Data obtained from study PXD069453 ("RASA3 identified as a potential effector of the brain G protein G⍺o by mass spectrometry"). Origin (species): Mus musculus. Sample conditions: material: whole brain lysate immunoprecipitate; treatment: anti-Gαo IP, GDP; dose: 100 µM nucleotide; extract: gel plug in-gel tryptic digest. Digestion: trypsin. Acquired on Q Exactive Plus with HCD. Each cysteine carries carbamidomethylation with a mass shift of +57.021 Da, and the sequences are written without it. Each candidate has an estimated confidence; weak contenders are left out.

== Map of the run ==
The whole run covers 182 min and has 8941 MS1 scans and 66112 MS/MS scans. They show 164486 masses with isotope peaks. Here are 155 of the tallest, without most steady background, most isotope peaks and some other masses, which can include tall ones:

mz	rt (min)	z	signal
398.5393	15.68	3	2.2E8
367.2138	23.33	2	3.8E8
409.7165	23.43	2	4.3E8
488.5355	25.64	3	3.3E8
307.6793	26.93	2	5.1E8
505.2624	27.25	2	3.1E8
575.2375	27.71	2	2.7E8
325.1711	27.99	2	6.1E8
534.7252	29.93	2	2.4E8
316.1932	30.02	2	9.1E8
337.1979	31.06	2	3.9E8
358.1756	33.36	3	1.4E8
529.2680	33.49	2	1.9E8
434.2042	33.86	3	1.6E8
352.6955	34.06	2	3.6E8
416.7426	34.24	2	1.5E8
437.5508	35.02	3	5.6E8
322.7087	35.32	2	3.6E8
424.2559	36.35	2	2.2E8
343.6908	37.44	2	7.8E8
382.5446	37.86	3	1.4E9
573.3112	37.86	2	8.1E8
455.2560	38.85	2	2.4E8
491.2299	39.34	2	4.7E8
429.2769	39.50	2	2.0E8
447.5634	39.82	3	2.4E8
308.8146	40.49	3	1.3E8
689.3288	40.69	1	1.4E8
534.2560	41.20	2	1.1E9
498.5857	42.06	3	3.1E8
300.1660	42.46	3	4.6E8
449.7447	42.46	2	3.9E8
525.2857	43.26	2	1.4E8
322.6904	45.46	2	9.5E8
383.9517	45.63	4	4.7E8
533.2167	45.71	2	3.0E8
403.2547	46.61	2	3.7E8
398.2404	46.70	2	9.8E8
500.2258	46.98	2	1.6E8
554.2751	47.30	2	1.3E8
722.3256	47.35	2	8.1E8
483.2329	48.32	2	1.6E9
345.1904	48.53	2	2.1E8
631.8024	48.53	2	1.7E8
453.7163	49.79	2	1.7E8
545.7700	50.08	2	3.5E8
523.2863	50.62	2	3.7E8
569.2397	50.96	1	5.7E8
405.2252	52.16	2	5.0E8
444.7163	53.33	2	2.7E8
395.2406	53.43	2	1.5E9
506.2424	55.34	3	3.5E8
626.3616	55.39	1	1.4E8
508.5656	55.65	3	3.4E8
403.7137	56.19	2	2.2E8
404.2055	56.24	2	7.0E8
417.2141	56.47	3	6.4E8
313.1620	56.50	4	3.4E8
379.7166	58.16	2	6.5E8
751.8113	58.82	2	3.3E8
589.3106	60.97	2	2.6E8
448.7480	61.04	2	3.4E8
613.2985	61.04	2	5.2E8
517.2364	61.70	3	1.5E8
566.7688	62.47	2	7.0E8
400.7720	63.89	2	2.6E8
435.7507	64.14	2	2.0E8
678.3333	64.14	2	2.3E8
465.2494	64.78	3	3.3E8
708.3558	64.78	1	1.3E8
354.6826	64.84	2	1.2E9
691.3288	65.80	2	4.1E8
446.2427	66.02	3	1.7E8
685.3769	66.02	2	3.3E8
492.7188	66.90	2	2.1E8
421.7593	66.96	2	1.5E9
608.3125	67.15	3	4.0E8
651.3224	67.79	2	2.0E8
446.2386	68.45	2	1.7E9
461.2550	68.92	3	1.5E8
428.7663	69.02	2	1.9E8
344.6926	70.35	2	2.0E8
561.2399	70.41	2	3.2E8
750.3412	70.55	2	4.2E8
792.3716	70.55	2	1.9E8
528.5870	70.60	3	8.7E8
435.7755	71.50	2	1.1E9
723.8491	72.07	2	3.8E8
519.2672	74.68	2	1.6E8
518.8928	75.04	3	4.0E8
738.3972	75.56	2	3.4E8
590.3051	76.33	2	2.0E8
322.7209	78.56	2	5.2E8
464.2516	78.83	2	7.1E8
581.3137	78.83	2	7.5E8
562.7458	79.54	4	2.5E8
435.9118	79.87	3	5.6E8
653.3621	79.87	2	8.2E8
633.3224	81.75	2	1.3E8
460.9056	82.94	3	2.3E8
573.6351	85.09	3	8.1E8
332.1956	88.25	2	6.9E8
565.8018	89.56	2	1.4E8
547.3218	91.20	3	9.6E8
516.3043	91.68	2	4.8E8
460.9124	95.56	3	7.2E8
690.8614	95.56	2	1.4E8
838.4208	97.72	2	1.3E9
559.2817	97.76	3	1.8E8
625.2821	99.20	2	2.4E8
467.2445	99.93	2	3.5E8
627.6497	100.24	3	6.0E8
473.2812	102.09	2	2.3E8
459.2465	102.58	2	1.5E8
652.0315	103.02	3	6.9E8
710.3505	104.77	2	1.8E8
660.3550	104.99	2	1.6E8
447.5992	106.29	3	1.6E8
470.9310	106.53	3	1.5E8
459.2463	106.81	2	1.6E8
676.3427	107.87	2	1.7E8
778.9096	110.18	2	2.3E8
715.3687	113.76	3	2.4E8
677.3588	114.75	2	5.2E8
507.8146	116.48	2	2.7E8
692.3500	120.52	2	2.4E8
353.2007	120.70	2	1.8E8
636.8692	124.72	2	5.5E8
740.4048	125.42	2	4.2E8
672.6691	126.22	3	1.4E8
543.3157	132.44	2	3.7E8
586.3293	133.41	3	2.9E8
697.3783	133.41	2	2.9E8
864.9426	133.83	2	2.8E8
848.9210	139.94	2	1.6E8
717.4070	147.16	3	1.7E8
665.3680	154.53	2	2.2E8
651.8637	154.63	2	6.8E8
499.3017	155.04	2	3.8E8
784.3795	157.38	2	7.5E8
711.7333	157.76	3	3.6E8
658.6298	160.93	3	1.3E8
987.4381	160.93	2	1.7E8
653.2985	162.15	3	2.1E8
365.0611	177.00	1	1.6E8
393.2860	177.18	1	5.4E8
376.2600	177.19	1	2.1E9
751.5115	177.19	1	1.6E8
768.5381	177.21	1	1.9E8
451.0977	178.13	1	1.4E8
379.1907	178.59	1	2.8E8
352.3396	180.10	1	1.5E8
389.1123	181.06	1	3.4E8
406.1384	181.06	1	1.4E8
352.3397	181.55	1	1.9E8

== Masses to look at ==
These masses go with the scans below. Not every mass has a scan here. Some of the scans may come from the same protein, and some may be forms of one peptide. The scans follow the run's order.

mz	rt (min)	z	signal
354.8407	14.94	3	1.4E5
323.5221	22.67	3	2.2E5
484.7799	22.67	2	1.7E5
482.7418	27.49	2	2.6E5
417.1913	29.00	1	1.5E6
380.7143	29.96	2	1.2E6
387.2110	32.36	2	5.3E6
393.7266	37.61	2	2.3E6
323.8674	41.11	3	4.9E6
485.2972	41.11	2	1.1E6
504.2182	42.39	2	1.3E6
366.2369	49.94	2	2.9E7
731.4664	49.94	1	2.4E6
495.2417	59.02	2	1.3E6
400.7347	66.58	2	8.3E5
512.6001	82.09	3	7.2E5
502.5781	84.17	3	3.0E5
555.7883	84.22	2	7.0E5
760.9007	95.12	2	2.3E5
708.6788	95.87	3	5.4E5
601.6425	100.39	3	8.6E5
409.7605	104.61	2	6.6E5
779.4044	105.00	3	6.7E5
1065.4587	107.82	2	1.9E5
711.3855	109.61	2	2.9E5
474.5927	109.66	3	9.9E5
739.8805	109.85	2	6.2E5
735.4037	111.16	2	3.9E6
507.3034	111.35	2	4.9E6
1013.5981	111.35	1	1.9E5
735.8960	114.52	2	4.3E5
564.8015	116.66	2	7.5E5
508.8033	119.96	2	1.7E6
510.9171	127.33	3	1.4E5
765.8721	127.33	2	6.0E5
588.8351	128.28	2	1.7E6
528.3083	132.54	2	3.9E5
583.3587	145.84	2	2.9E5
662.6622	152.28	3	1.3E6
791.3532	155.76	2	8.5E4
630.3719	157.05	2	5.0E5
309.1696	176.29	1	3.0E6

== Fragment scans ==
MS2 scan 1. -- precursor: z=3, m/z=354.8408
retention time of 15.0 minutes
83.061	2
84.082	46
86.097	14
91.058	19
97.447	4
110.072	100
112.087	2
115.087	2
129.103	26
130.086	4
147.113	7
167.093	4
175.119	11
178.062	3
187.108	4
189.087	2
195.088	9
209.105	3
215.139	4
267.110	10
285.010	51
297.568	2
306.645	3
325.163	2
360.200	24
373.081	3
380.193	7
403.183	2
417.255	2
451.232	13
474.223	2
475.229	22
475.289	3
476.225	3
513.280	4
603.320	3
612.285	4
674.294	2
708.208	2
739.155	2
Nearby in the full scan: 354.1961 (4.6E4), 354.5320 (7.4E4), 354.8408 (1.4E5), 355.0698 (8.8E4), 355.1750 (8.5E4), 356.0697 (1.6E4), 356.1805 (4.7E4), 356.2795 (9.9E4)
Best candidate: HEIAHDGQR (prob. 99%)
Marked peaks:
86.097: immonium L/I
110.072: immonium H
112.087: immonium R-NH3
175.119: y1
209.105: int(AH)
267.110: b2
306.645: y5++
360.200: y3
380.193: b3
451.232: b4
475.229: y4
612.285: y5

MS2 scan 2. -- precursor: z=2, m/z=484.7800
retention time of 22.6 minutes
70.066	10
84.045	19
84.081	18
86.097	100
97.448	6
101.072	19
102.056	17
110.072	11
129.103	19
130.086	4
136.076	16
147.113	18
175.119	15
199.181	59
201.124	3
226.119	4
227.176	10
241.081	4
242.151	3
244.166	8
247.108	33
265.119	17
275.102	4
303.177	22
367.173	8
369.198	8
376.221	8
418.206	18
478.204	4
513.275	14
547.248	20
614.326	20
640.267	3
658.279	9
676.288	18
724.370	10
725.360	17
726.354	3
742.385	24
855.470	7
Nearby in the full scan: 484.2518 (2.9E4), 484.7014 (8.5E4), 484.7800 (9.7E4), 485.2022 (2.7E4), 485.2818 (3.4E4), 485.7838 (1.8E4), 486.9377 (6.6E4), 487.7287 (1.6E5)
Best candidate: LLQTHQTK (prob. 99%)
Marked peaks:
84.045: immonium Q-NH3
84.081: immonium K-NH3
86.097: immonium L/I
101.072: immonium Q
110.072: immonium H
129.103: y1-H2O
130.086: y1-NH3
147.113: y1
199.181: a2
227.176: b2
242.151: int(LQ)
367.173: int(QTH)
376.221: y3
513.275: y4
614.326: y5
724.370: y6-H2O
725.360: y6-NH3
742.385: y6
855.470: y7

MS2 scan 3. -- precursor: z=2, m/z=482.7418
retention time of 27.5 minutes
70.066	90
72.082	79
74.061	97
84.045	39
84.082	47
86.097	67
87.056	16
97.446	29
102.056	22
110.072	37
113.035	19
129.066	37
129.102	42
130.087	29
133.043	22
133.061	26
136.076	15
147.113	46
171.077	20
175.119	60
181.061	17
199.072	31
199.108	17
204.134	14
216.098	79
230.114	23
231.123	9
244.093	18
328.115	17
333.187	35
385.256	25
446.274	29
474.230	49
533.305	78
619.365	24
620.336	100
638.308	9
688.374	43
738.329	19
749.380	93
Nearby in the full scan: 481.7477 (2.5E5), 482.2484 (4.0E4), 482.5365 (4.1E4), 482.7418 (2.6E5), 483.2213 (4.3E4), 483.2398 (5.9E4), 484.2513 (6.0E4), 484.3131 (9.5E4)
Best candidate: TNESSLSAR (prob. 90%)
Marked peaks:
74.061: a1
84.045: immonium E-H2O
86.097: immonium L/I
87.056: immonium N
102.056: immonium E
175.119: y1
199.072: b2-NH3
216.098: b2
244.093: int(NE)
328.115: b3-NH3
333.187: y3
446.274: y4
474.230: precursor-NH3++
533.305: y5
620.336: y6
749.380: y7

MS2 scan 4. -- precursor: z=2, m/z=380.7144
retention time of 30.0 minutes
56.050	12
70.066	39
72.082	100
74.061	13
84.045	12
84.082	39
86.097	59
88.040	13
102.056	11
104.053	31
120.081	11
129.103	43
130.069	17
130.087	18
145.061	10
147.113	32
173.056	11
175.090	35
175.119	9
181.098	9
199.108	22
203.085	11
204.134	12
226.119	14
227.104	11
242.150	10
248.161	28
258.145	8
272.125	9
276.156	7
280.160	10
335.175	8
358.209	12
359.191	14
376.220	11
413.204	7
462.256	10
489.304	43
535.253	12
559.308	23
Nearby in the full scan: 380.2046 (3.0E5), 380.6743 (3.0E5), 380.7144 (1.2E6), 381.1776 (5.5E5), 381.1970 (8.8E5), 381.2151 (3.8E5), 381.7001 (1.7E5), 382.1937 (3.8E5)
Best candidate: DGVIQTK (prob. 99%)
Marked peaks:
72.082: immonium V
74.061: immonium T
84.045: immonium Q-NH3
84.082: immonium K-NH3
86.097: immonium L/I
88.040: a1
129.103: y1-H2O
130.087: y1-NH3
145.061: a2
147.113: y1
173.056: b2
242.150: int(IQ)
248.161: y2
272.125: b3
358.209: y3-H2O
359.191: y3-NH3
376.220: y3
489.304: y4

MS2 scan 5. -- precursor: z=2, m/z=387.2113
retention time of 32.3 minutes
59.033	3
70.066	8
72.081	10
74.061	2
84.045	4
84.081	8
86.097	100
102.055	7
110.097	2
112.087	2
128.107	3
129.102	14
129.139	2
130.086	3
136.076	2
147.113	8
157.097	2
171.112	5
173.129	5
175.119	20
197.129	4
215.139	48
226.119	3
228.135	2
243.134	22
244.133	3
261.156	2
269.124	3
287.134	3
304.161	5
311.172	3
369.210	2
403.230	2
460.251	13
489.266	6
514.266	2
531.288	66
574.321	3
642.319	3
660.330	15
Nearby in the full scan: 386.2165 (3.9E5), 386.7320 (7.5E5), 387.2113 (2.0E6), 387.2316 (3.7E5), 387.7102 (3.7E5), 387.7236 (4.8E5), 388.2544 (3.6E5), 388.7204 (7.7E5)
Best candidate: LEAGVER (prob. 99%)
Marked peaks:
72.081: immonium V
84.045: immonium E-H2O
86.097: immonium L/I
102.055: immonium E
112.087: immonium R-NH3
129.102: int(GV-CO)
157.097: int(GV)
175.119: y1
215.139: a2
228.135: int(AGV)
243.134: b2
287.134: y2-NH3
304.161: y2
403.230: y3
460.251: y4
514.266: y5-NH3
531.288: y5
642.319: y6-H2O
660.330: y6

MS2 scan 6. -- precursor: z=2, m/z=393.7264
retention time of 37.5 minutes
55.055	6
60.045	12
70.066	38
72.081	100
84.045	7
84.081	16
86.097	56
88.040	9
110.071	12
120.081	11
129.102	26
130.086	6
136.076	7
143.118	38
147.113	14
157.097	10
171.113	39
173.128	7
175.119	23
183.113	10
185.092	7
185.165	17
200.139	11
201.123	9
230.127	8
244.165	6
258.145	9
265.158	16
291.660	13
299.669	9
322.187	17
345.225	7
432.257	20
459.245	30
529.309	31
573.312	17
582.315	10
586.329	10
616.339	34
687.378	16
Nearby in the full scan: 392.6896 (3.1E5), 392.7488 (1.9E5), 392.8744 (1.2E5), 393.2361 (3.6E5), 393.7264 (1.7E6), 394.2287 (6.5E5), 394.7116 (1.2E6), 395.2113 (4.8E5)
Best candidate: VASPSGLR (prob. 99%)
Marked peaks:
60.045: immonium S
70.066: immonium P
72.081: immonium V
86.097: immonium L/I
143.118: a2
157.097: int(SP-CO)
171.113: b2
175.119: y1
185.092: int(SP)
258.145: b3
265.158: y5++
299.669: y6-H2O++
345.225: y3
432.257: y4
529.309: y5
616.339: y6
687.378: y7

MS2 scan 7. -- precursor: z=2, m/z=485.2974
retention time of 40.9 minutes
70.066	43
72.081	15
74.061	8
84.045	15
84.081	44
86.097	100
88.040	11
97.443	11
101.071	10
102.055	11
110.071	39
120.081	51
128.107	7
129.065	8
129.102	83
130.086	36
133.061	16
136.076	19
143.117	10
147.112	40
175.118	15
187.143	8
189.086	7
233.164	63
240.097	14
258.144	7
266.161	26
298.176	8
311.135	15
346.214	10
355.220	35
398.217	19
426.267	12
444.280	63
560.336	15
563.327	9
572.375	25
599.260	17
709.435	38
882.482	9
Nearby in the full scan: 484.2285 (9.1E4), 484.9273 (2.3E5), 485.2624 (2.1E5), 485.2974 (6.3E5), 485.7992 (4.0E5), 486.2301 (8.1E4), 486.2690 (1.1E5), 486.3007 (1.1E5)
Best candidate: FIHKPSLK (prob. 99%)
Marked peaks:
70.066: immonium P
84.081: immonium K-NH3
86.097: immonium L/I
110.071: immonium H
120.081: immonium F
129.102: y1-H2O
130.086: y1-NH3
147.112: y1
233.164: a2
266.161: int(HK)
298.176: int(PSL)
346.214: y6-H2O++
355.220: y6++
398.217: b3
426.267: y4-H2O
444.280: y4
572.375: y5
709.435: y6

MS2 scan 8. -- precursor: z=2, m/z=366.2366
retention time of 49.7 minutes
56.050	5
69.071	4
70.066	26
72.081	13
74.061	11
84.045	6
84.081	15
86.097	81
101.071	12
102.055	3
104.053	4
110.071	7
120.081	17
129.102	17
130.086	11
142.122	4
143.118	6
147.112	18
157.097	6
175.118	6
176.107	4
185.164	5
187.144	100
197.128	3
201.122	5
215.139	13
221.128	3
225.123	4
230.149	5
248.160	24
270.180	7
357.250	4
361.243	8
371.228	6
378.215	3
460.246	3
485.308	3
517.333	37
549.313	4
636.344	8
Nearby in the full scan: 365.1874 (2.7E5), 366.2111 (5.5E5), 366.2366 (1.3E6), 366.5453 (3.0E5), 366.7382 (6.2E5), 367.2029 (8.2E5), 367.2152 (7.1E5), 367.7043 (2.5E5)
Best candidate: TIGVITK (prob. 90%)
Marked peaks:
72.081: immonium V
74.061: a1
84.081: immonium K-NH3
86.097: immonium L/I
129.102: y1-H2O
130.086: y1-NH3
147.112: y1
157.097: int(GV)
187.144: a2
197.128: b2-H2O
215.139: b2
230.149: y2-H2O
248.160: y2
270.180: int(IGV)
361.243: y3
371.228: b4
517.333: y5

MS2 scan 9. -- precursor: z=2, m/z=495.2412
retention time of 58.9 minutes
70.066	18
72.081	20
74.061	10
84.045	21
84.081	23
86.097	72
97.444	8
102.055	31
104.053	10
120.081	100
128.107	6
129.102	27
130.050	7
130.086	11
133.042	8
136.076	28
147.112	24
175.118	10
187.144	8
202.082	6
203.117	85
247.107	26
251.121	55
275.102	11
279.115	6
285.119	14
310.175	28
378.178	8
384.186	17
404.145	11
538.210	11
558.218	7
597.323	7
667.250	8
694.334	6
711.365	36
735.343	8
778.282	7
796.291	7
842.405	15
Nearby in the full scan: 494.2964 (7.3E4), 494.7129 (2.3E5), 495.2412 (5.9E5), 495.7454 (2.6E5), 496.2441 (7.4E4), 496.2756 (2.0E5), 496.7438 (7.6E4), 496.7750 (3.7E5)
Best candidate: FMNSTVYK (prob. 99%)
Marked peaks:
72.081: immonium V
74.061: immonium T
84.081: immonium K-NH3
104.053: immonium M
120.081: immonium F
129.102: y1-H2O
130.086: y1-NH3
136.076: immonium Y
147.112: y1
202.082: int(NS)
251.121: a2
279.115: b2
310.175: y2
597.323: y5
694.334: y6-NH3
711.365: y6
842.405: y7

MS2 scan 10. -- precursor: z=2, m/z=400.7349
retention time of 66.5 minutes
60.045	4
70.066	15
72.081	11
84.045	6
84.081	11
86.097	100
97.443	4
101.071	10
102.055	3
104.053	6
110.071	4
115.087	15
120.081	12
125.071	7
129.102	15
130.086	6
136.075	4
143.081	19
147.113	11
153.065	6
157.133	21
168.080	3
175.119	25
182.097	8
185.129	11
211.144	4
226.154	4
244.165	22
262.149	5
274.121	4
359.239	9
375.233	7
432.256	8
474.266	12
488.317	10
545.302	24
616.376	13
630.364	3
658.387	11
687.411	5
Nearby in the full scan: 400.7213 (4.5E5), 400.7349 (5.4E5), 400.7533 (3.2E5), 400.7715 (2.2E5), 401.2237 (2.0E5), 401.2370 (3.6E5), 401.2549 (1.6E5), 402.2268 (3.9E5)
Best candidate: AALADALR (prob. 99%)
Marked peaks:
86.097: immonium L/I
115.087: a2
125.071: b2-H2O
143.081: b2
157.133: int(AL-CO)
175.119: y1
185.129: int(AL)
359.239: y3
474.266: y4
545.302: y5
658.387: y6

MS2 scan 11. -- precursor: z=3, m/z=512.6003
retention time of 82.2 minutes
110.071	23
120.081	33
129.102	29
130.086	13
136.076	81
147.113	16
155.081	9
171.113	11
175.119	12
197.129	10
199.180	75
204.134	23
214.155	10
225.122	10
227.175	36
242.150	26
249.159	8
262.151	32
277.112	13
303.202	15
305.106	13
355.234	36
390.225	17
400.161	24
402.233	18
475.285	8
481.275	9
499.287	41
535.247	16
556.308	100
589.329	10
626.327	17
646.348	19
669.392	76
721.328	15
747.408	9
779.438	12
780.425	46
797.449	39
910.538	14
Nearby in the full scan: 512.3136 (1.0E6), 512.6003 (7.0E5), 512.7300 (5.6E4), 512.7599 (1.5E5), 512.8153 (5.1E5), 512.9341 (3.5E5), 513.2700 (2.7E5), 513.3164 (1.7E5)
Best candidate: FDHILYTGNTAVGK (prob. 99%)
Marked peaks:
110.071: immonium H
120.081: immonium F
129.102: y1-H2O
130.086: y1-NH3
136.076: immonium Y
147.113: y1
204.134: y2
303.202: y3
400.161: b3
475.285: y5
589.329: y6
626.327: b5
646.348: y7
747.408: y8

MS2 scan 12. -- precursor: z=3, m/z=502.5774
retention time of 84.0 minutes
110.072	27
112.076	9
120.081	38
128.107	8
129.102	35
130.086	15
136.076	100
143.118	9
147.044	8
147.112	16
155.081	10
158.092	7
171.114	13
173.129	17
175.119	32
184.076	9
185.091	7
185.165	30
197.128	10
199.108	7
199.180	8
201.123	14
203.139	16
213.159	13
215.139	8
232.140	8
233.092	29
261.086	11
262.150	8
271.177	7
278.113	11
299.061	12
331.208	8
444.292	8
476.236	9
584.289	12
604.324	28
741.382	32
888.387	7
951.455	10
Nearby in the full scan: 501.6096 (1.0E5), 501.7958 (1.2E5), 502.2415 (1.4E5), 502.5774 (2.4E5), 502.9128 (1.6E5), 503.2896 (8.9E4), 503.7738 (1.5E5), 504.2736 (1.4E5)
Best candidate: unassigned

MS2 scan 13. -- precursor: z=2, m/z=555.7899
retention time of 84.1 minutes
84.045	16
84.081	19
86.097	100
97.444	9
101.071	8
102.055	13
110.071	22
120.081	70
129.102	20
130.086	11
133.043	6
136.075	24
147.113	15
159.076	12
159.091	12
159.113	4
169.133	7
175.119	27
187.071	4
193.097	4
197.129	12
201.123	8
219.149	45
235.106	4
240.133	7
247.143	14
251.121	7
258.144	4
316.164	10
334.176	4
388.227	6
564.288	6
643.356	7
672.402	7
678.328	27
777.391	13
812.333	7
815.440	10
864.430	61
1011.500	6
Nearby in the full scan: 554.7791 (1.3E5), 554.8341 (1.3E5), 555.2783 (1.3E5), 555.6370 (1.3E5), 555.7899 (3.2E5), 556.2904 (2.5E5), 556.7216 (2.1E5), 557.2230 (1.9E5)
Best candidate: VFSVNNFQR (prob. 99%)
Marked peaks:
84.045: immonium Q-NH3
101.071: immonium Q
120.081: immonium F
175.119: y1
219.149: a2
235.106: int(FS)
247.143: b2
316.164: b3-H2O
334.176: b3
564.288: y4
678.328: y5
777.391: y6
864.430: y7
1011.500: y8

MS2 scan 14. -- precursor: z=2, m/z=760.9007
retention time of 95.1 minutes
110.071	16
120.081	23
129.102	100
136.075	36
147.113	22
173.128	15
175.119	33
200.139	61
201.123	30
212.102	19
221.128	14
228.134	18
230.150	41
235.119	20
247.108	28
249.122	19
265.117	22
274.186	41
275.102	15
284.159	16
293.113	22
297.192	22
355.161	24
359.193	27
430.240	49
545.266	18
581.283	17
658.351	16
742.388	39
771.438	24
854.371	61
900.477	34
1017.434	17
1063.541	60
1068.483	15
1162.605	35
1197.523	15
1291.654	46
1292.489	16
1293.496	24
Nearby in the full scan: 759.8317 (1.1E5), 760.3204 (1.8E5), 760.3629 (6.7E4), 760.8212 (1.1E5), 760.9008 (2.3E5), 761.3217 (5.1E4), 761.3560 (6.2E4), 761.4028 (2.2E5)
Best candidate: TKEVYELLDTPGR (prob. 99%)
Marked peaks:
136.075: immonium Y
175.119: y1
230.150: b2
359.193: b3
430.240: y4
545.266: y5
658.351: y6
771.438: y7
900.477: y8
1063.541: y9
1162.605: y10
1291.654: y11

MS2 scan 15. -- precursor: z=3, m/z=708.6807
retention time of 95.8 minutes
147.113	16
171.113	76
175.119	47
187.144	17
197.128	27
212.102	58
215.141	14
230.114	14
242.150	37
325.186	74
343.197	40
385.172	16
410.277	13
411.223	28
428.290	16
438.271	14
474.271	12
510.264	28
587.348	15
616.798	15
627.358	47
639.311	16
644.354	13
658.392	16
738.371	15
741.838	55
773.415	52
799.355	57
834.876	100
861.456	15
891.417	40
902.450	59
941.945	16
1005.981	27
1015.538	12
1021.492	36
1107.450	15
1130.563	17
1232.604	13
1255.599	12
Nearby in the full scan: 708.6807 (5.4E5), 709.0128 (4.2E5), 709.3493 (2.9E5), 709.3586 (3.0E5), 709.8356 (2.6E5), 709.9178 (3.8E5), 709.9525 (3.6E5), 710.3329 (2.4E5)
Best candidate: LGATLAN(+0.98)GDRSEEAVEAYTR (prob. 98%)
Marked peaks:
171.113: b2
175.119: y1
187.144: int(TL-CO)
197.128: int(TL-H2O)
212.102: int(GAT-H2O)
215.141: int(TL)
230.114: int(GAT)
242.150: b3
325.186: b4-H2O
343.197: b4
438.271: b5-H2O
510.264: y4
639.311: y5
738.371: y6
741.838: y13++
799.355: y14++
834.876: y15++
891.417: y16++
941.945: y17++
1005.981: y19++

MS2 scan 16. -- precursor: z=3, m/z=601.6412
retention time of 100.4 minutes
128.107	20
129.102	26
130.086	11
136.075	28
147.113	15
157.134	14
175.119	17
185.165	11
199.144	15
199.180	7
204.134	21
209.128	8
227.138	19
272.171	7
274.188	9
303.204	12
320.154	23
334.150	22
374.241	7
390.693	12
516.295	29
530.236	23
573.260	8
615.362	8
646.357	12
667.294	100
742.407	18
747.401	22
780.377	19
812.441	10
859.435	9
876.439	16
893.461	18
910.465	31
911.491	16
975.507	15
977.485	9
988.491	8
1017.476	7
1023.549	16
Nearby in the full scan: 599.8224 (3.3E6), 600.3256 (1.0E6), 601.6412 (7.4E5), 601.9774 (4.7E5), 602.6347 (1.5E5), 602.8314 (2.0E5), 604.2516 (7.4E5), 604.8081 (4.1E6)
Against scan 11, this peptide measures about 267.12 Da heavier. Recurring here: that scan's y1, y2, y3, y7 and y8. Moved by the same mass: scan 11's b3 to 667.294 (b5 here), b5 to 893.461 (b7 here).
Best candidate: (-17.03)-QRFDHILYTGNTAVGK (prob. 90%)
Marked peaks:
129.102: y1-H2O
130.086: y1-NH3
136.075: immonium Y
147.113: y1
204.134: y2
303.204: y3
334.150: b5++
374.241: y4
390.693: b6++
530.236: b4
646.357: y7
667.294: b5
747.401: y8
780.377: b6
876.439: b7-NH3
893.461: b7
910.465: y9
1023.549: y10

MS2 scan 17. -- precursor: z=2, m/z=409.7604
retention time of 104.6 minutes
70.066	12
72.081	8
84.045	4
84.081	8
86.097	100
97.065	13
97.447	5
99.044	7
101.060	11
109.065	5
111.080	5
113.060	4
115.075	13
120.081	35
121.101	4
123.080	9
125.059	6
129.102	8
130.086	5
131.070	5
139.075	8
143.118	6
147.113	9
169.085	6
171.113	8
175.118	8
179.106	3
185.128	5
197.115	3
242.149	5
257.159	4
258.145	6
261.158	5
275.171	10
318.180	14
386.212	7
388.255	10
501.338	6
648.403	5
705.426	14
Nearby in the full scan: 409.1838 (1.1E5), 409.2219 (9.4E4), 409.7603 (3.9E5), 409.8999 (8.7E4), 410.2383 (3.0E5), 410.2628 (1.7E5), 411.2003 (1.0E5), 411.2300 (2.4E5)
Best candidate: LGFLLQK (prob. 99%)
Marked peaks:
84.045: immonium Q-NH3
84.081: immonium K-NH3
86.097: immonium L/I
120.081: immonium F
129.102: y1-H2O
130.086: y1-NH3
143.118: a2
147.113: y1
171.113: b2
242.149: int(LQ)
257.159: y2-H2O
258.145: y2-NH3
261.158: int(FL)
275.171: y2
318.180: b3
388.255: y3
501.338: y4
648.403: y5
705.426: y6

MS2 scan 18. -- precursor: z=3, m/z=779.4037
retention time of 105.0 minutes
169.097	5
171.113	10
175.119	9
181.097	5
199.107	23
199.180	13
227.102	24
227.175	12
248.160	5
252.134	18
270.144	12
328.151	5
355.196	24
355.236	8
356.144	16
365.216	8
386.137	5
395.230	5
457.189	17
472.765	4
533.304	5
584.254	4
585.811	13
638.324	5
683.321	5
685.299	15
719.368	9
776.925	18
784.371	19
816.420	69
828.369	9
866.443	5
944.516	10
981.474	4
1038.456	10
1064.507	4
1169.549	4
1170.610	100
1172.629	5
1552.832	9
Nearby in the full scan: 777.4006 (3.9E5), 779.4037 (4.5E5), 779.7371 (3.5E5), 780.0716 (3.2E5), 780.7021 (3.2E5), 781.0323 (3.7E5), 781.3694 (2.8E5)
Best candidate: TPEEIDVPATIPEKPGELSASR (prob. 99%)
Marked peaks:
169.097: int(PA)
171.113: a2
175.119: y1
181.097: b2-H2O
199.107: b2
227.102: int(PE)
252.134: int(PAT-H2O)
270.144: int(PAT)
328.151: b3
355.196: int(PEK)
356.144: int(PEE)
457.189: b4
472.765: y9++
533.304: y5
584.254: int(PEEID)
585.811: y11++
683.321: int(PEEIDV)
685.299: b6
719.368: y7
776.925: y15++
784.371: b7
816.420: y8
944.516: y9
1170.610: y11
1552.832: y15

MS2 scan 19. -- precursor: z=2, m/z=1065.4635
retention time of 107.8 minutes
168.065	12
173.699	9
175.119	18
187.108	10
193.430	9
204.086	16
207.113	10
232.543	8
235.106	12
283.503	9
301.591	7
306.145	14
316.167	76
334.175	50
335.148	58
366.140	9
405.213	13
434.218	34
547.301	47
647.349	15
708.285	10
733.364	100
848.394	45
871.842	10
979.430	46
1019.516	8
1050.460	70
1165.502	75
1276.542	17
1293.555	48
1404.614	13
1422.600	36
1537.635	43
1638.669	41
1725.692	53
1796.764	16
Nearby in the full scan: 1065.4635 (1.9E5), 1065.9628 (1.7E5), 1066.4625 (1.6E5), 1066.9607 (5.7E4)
Best candidate: VSFASTDEQDAMDGELVCR (prob. 99%)
Marked peaks:
175.119: y1
187.108: b2
207.113: int(SF-CO)
235.106: int(SF)
306.145: int(SFA)
316.167: b3-H2O
334.175: b3
335.148: y2
405.213: b4
434.218: y3
547.301: y4
733.364: y6
848.394: y7
979.430: y8
1050.460: y9
1165.502: y10
1276.542: y11-NH3
1293.555: y11
1422.600: y12
1537.635: y13
1638.669: y14
1725.692: y15
1796.764: y16

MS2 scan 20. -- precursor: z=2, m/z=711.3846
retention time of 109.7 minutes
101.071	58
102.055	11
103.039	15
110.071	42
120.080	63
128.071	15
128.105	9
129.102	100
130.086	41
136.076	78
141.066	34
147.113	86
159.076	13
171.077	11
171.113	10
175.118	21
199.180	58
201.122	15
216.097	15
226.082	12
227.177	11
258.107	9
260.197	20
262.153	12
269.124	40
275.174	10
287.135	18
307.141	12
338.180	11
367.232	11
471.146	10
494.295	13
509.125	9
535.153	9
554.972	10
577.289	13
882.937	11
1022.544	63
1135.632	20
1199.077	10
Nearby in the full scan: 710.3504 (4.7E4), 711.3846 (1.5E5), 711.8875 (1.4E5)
Best candidate: GTQLGDKLDSFIK (prob. 99%)
Marked peaks:
101.071: immonium Q
120.080: immonium F
129.102: y1-H2O
130.086: y1-NH3
141.066: b2-H2O
147.113: y1
159.076: b2
260.197: y2
269.124: b3-H2O
287.135: b3
494.295: y4
1022.544: y9
1135.632: y10

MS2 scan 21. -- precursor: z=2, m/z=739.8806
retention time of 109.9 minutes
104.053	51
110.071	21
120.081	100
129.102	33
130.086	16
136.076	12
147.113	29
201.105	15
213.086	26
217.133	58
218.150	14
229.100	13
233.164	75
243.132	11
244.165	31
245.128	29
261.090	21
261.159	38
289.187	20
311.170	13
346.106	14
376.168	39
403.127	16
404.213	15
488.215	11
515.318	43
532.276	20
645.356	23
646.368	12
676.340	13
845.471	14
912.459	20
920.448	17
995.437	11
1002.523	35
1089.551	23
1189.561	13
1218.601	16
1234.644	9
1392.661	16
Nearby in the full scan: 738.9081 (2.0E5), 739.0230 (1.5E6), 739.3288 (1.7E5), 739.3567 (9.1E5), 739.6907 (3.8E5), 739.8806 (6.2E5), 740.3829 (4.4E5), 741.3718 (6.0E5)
Best candidate: FLESPDFQPSIAK (prob. 99%)
Marked peaks:
120.081: immonium F
129.102: y1-H2O
130.086: y1-NH3
147.113: y1
218.150: y2
233.164: a2
261.159: b2
488.215: int(PDFQ)
515.318: y5
1002.523: y9
1089.551: y10
1218.601: y11

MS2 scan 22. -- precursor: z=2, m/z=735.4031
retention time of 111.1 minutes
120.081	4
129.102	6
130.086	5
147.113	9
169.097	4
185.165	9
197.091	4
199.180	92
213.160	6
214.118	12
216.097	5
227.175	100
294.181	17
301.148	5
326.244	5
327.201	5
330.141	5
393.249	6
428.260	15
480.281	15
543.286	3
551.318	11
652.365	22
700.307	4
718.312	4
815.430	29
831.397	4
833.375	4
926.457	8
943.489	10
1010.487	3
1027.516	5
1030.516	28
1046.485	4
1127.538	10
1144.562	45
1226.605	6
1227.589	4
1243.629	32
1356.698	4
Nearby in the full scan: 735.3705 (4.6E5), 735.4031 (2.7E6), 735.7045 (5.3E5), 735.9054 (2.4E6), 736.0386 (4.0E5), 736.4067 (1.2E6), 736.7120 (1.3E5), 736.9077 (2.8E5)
Best candidate: ILVNSQYTASVFK (prob. 99%)
Marked peaks:
120.081: immonium F
129.102: y1-H2O
130.086: y1-NH3
147.113: y1
185.165: int(LV-CO)
199.180: a2
213.160: int(LV)
214.118: int(VN)
216.097: int(SQ)
227.175: b2
294.181: y2
301.148: int(VNS)
326.244: b3
327.201: int(LVN)
330.141: int(NSQ)
393.249: y3
480.281: y4
551.318: y5
652.365: y6
815.430: y7
926.457: y8-NH3
943.489: y8
1030.516: y9
1127.538: y10-NH3
1144.562: y10
1226.605: y11-NH3
1243.629: y11

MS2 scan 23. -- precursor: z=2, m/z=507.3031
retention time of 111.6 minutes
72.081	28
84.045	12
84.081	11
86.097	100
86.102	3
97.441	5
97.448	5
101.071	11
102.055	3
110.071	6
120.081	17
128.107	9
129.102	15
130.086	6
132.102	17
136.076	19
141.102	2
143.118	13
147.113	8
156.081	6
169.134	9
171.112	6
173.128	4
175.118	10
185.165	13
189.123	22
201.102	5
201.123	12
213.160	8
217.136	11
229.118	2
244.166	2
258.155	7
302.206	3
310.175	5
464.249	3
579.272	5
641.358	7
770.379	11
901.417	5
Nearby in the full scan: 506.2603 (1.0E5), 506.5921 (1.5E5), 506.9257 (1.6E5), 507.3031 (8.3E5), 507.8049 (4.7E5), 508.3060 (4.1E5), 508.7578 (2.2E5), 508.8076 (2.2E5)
Best candidate: LVAASQAALGL (prob. 99%)
Marked peaks:
72.081: immonium V
84.045: immonium Q-NH3
86.097: immonium L/I
101.071: immonium Q
132.102: y1
171.112: y2-H2O
185.165: a2
189.123: y2
213.160: b2
302.206: y3
641.358: b7

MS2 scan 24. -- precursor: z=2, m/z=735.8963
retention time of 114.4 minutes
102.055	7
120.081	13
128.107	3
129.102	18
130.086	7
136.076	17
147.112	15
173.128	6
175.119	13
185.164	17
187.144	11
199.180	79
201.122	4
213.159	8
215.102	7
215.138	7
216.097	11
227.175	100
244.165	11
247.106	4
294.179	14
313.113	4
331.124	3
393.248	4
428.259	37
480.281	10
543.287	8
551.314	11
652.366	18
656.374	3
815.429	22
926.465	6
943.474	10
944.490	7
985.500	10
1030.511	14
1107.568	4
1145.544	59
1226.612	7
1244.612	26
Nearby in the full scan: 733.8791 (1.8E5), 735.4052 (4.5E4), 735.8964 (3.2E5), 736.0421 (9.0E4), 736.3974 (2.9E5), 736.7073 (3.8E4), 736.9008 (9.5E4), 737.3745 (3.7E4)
Relative to scan 22, the neutral mass is about 0.99 Da heavier. Shared peaks include that scan's y2, y3, y4, y5, y6, y7, y8 and y9. Moved by the same mass: scan 22's y10 to 1145.544, y11 to 1244.612.
Best candidate: ILVN(+0.98)SQYTASVFK (prob. 99%)
Marked peaks:
120.081: immonium F
129.102: y1-H2O
130.086: y1-NH3
136.076: immonium Y
147.112: y1
185.164: int(LV-CO)
199.180: a2
213.159: int(LV)
215.102: int(VN(+0.98))
216.097: int(SQ)
227.175: b2
294.179: y2
313.113: int(N(+0.98)SQ-H2O)
331.124: int(N(+0.98)SQ)
393.248: y3
480.281: y4
551.314: y5
652.366: y6
815.429: y7
926.465: y8-NH3
943.474: y8
1030.511: y9
1145.544: y10
1226.612: y11-H2O
1244.612: y11

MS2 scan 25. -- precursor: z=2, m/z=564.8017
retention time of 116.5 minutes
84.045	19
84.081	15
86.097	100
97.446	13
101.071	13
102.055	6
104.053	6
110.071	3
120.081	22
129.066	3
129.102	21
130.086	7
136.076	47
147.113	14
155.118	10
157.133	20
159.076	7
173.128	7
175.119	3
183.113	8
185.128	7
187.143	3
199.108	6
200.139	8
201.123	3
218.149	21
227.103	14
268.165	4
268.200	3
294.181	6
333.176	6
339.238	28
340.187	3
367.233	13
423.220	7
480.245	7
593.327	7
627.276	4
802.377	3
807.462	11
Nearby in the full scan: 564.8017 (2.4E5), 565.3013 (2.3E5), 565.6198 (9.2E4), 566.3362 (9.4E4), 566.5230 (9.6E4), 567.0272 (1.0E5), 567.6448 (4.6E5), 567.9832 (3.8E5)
Best candidate: TGYSAILEFK (prob. 99%)
Marked peaks:
84.045: immonium E-H2O
84.081: immonium K-NH3
86.097: immonium L/I
102.055: immonium E
120.081: immonium F
129.102: y1-H2O
130.086: y1-NH3
136.076: immonium Y
147.113: y1
157.133: int(AI-CO)
159.076: b2
185.128: int(AI)
294.181: y2
423.220: y3
807.462: y7

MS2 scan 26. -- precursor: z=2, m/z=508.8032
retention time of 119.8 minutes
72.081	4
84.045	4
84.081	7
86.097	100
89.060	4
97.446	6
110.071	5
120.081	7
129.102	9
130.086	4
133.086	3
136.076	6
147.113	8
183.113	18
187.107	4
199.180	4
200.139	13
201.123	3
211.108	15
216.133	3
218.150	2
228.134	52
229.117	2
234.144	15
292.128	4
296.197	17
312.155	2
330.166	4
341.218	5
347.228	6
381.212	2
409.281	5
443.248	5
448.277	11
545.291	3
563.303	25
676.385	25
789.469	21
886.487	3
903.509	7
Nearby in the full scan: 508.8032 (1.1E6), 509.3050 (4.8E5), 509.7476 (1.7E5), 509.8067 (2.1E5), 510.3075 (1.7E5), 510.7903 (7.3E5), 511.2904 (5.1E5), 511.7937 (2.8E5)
Best candidate: LNILDTLSK (prob. 99%)
Marked peaks:
84.081: immonium K-NH3
86.097: immonium L/I
129.102: y1-H2O
130.086: y1-NH3
147.113: y1
183.113: int(LS-H2O)
200.139: a2
201.123: int(LS)
211.108: b2-NH3
216.133: y2-H2O
228.134: b2
229.117: int(LD)
234.144: y2
312.155: int(LDT-H2O)
330.166: int(LDT)
341.218: b3
347.228: y3
443.248: int(ILDT)
448.277: y4
545.291: y5-H2O
563.303: y5
676.385: y6
789.469: y7
886.487: y8-NH3
903.509: y8

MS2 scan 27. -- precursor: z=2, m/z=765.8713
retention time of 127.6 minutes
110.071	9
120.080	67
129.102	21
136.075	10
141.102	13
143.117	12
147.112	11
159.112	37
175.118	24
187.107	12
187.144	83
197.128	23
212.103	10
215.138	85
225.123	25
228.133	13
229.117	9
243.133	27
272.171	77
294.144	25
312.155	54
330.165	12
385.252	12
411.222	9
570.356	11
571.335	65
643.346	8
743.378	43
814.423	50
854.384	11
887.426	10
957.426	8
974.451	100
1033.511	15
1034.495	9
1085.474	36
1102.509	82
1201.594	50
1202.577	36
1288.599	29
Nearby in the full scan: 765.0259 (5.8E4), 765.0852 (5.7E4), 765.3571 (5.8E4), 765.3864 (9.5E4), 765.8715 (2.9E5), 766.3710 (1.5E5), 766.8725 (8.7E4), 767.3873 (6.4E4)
Best candidate: ELSVQCAGDWLPR (prob. 99%)
Marked peaks:
159.112: int(SV-CO)
175.118: y1
187.107: int(SV)
215.138: a2
225.123: b2-H2O
228.133: int(VQ)
243.133: b2
272.171: y2
312.155: b3-H2O
330.165: b3
385.252: y3
411.222: b4-H2O
571.335: y4
743.378: y6
814.423: y7
957.426: y8-NH3
974.451: y8
1085.474: y9-NH3
1102.509: y9
1201.594: y10
1288.599: y11

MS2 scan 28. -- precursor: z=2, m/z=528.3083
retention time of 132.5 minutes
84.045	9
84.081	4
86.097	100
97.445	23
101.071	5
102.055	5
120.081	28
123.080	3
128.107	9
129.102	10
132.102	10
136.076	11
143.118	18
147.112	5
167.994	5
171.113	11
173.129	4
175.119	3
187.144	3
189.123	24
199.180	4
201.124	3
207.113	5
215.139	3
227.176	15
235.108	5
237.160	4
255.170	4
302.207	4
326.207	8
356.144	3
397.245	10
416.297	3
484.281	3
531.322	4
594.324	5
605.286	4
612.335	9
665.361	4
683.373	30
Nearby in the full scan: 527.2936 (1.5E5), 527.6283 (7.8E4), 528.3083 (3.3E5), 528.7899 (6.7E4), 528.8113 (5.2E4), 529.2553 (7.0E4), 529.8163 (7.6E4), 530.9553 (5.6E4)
Relative to scan 23, the neutral mass is about 42.01 Da heavier. The peaks in common include scan 23's y1, y2 and y3. Shifted by that mass: that scan's b2 to 255.170, b7 to 683.373.
Best candidate: (+42.01)-LVAASQAALGL (prob. 90%)
Marked peaks:
84.045: immonium Q-NH3
86.097: immonium L/I
101.071: immonium Q
128.107: a1
132.102: y1
171.113: y2-H2O
189.123: y2
227.176: a2
237.160: b2-H2O
255.170: b2
302.207: y3
326.207: b3
397.245: b4
484.281: b5
594.324: b6-H2O
612.335: b6
665.361: b7-H2O
683.373: b7

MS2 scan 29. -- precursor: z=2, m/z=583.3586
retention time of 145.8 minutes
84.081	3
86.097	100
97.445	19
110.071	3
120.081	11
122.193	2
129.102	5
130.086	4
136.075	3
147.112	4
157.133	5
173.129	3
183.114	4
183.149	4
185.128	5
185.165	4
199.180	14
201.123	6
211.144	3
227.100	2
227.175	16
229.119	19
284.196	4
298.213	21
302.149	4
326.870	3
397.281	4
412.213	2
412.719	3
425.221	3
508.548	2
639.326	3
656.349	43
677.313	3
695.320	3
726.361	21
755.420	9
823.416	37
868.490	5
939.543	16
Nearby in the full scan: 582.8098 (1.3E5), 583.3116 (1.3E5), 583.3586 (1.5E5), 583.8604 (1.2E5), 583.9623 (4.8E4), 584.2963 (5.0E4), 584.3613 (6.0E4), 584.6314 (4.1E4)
Best candidate: ILALVPPWTR (prob. 70%); else something unlisted (prob. 30%)
Marked peaks:
86.097: immonium L/I
157.133: int(LA-CO)
185.128: int(LA)
199.180: a2
227.175: b2
284.196: int(ALV)
298.213: b3
397.281: int(LALV)
639.326: y5-NH3
656.349: y5
755.420: y6
939.543: y8

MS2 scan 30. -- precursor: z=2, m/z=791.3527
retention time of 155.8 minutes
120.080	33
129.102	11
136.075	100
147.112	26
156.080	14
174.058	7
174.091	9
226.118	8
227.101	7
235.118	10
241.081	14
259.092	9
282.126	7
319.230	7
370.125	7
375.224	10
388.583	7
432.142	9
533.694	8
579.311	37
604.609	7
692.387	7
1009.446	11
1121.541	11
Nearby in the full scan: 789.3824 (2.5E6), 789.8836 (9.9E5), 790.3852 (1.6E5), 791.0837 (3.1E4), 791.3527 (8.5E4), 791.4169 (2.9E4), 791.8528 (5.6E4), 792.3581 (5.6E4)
Best candidate: (+42.01)-MEEEEEAIGFLDK (prob. 99%)
Marked peaks:
120.080: immonium F
129.102: y1-H2O
147.112: y1
174.058: b1
375.224: y3
432.142: b3
579.311: y5
692.387: y6

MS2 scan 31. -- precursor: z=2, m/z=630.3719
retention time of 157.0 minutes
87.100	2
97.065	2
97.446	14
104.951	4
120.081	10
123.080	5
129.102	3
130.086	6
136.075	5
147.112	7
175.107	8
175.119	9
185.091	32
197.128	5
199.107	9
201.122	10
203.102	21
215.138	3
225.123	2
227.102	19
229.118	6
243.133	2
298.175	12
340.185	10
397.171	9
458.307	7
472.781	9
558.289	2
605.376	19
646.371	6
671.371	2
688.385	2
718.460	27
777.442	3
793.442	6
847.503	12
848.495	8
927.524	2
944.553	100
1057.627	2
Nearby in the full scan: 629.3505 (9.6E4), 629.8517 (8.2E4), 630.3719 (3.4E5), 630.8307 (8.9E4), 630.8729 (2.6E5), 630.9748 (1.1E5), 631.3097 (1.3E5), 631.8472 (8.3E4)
Best candidate: TTIPELFAIVR (prob. 99%)
Marked peaks:
120.081: immonium F
175.107: a2
175.119: y1
185.091: b2-H2O
197.128: int(TI-H2O)
199.107: int(PE-CO)
203.102: b2
215.138: int(TI)
225.123: int(EL-H2O)
227.102: int(PE)
243.133: int(EL)
298.175: b3-H2O
340.185: int(IPE)
458.307: y4
472.781: y8++
558.289: int(PELFA)
605.376: y5
671.371: int(PELFAI)
718.460: y6
847.503: y7
927.524: y8-NH3
944.553: y8

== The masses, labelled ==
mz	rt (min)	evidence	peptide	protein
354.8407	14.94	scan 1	HEIAHDGQR	Klhdc10
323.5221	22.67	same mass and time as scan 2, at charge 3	LLQTHQTK	Kcnj10
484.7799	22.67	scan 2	LLQTHQTK	Kcnj10
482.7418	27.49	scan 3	TNESSLSAR	Gpr17
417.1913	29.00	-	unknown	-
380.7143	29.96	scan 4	DGVIQTK	Osbpl8
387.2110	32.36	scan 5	LEAGVER	Gng10 (or a close relative)
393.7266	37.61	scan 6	VASPSGLR	Kcnj10
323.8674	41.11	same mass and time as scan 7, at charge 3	FIHKPSLK	Alg2
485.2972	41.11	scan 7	FIHKPSLK	Alg2
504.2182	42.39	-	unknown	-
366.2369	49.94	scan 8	TIGVITK	Dnm1 (or a close relative)
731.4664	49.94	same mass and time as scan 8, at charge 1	TIGVITK	Dnm1 (or a close relative)
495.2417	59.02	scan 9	FMNSTVYK	Rgs20
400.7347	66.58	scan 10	AALADALR	Eml2
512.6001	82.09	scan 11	FDHILYTGNTAVGK	Aldh3a2
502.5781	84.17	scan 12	unknown	-
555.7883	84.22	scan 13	VFSVNNFQR	Gpr158
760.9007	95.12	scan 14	TKEVYELLDTPGR	Paics
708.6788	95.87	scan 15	LGATLAN(+0.98)GDRSEEAVEAYTR	Pex5l
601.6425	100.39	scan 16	(-17.03)-QRFDHILYTGNTAVGK	Aldh3a2
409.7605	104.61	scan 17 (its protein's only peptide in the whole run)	LGFLLQK	Rgs4 (rests on one peptide)
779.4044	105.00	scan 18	TPEEIDVPATIPEKPGELSASR	Rasgrf1
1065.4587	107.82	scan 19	VSFASTDEQDAMDGELVCR	Xpo7
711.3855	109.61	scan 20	GTQLGDKLDSFIK	Camlg
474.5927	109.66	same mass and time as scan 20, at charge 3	GTQLGDKLDSFIK	Camlg
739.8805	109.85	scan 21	FLESPDFQPSIAK	Ppp2r5a
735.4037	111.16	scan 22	ILVNSQYTASVFK	Alg2
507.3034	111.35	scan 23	LVAASQAALGL	ALB of Homo sapiens, a contaminant
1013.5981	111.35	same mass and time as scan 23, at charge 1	LVAASQAALGL	ALB of Homo sapiens, a contaminant
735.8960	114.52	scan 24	ILVN(+0.98)SQYTASVFK	Alg2
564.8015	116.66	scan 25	TGYSAILEFK	Osbpl8
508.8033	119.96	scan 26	LNILDTLSK	Psmd2
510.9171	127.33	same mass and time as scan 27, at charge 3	ELSVQCAGDWLPR	Alg2
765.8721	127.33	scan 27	ELSVQCAGDWLPR	Alg2
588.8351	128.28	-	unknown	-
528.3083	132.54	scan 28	(+42.01)-LVAASQAALGL	ALB of Homo sapiens, a contaminant
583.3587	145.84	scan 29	ILALVPPWTR (uncertain)	Elp3, if the peptide is right
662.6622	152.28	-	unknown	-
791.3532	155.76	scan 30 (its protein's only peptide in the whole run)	(+42.01)-MEEEEEAIGFLDK	Abr (rests on one peptide)
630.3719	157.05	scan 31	TTIPELFAIVR	Clip3
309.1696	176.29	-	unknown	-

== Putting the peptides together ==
- Scans 2 and 6: 2 peptides of ATP-sensitive inward rectifier potassium channel 10 (Kcnj10, Q9JM63). These scans cover residues 217-224 and 336-343 of its 379 residues.
- Scans 4 and 25: 2 peptides of Oxysterol-binding protein-related protein 8 (Osbpl8, B9EJ86). These scans cover residues 598-607 and 763-769 of its 889 residues.
- Scans 7, 22, 24 and 27: 3 peptides of Alpha-1,3/1,6-mannosyltransferase ALG2 (Alg2, Q9DBE8). These scans cover residues 65-77, 173-185 and 376-383 of its 415 residues.
- Scans 11 and 16: 2 peptides of Aldehyde dehydrogenase family 3 member A2 (Aldh3a2, P47740). These scans cover residues 176-191 of its 484 residues.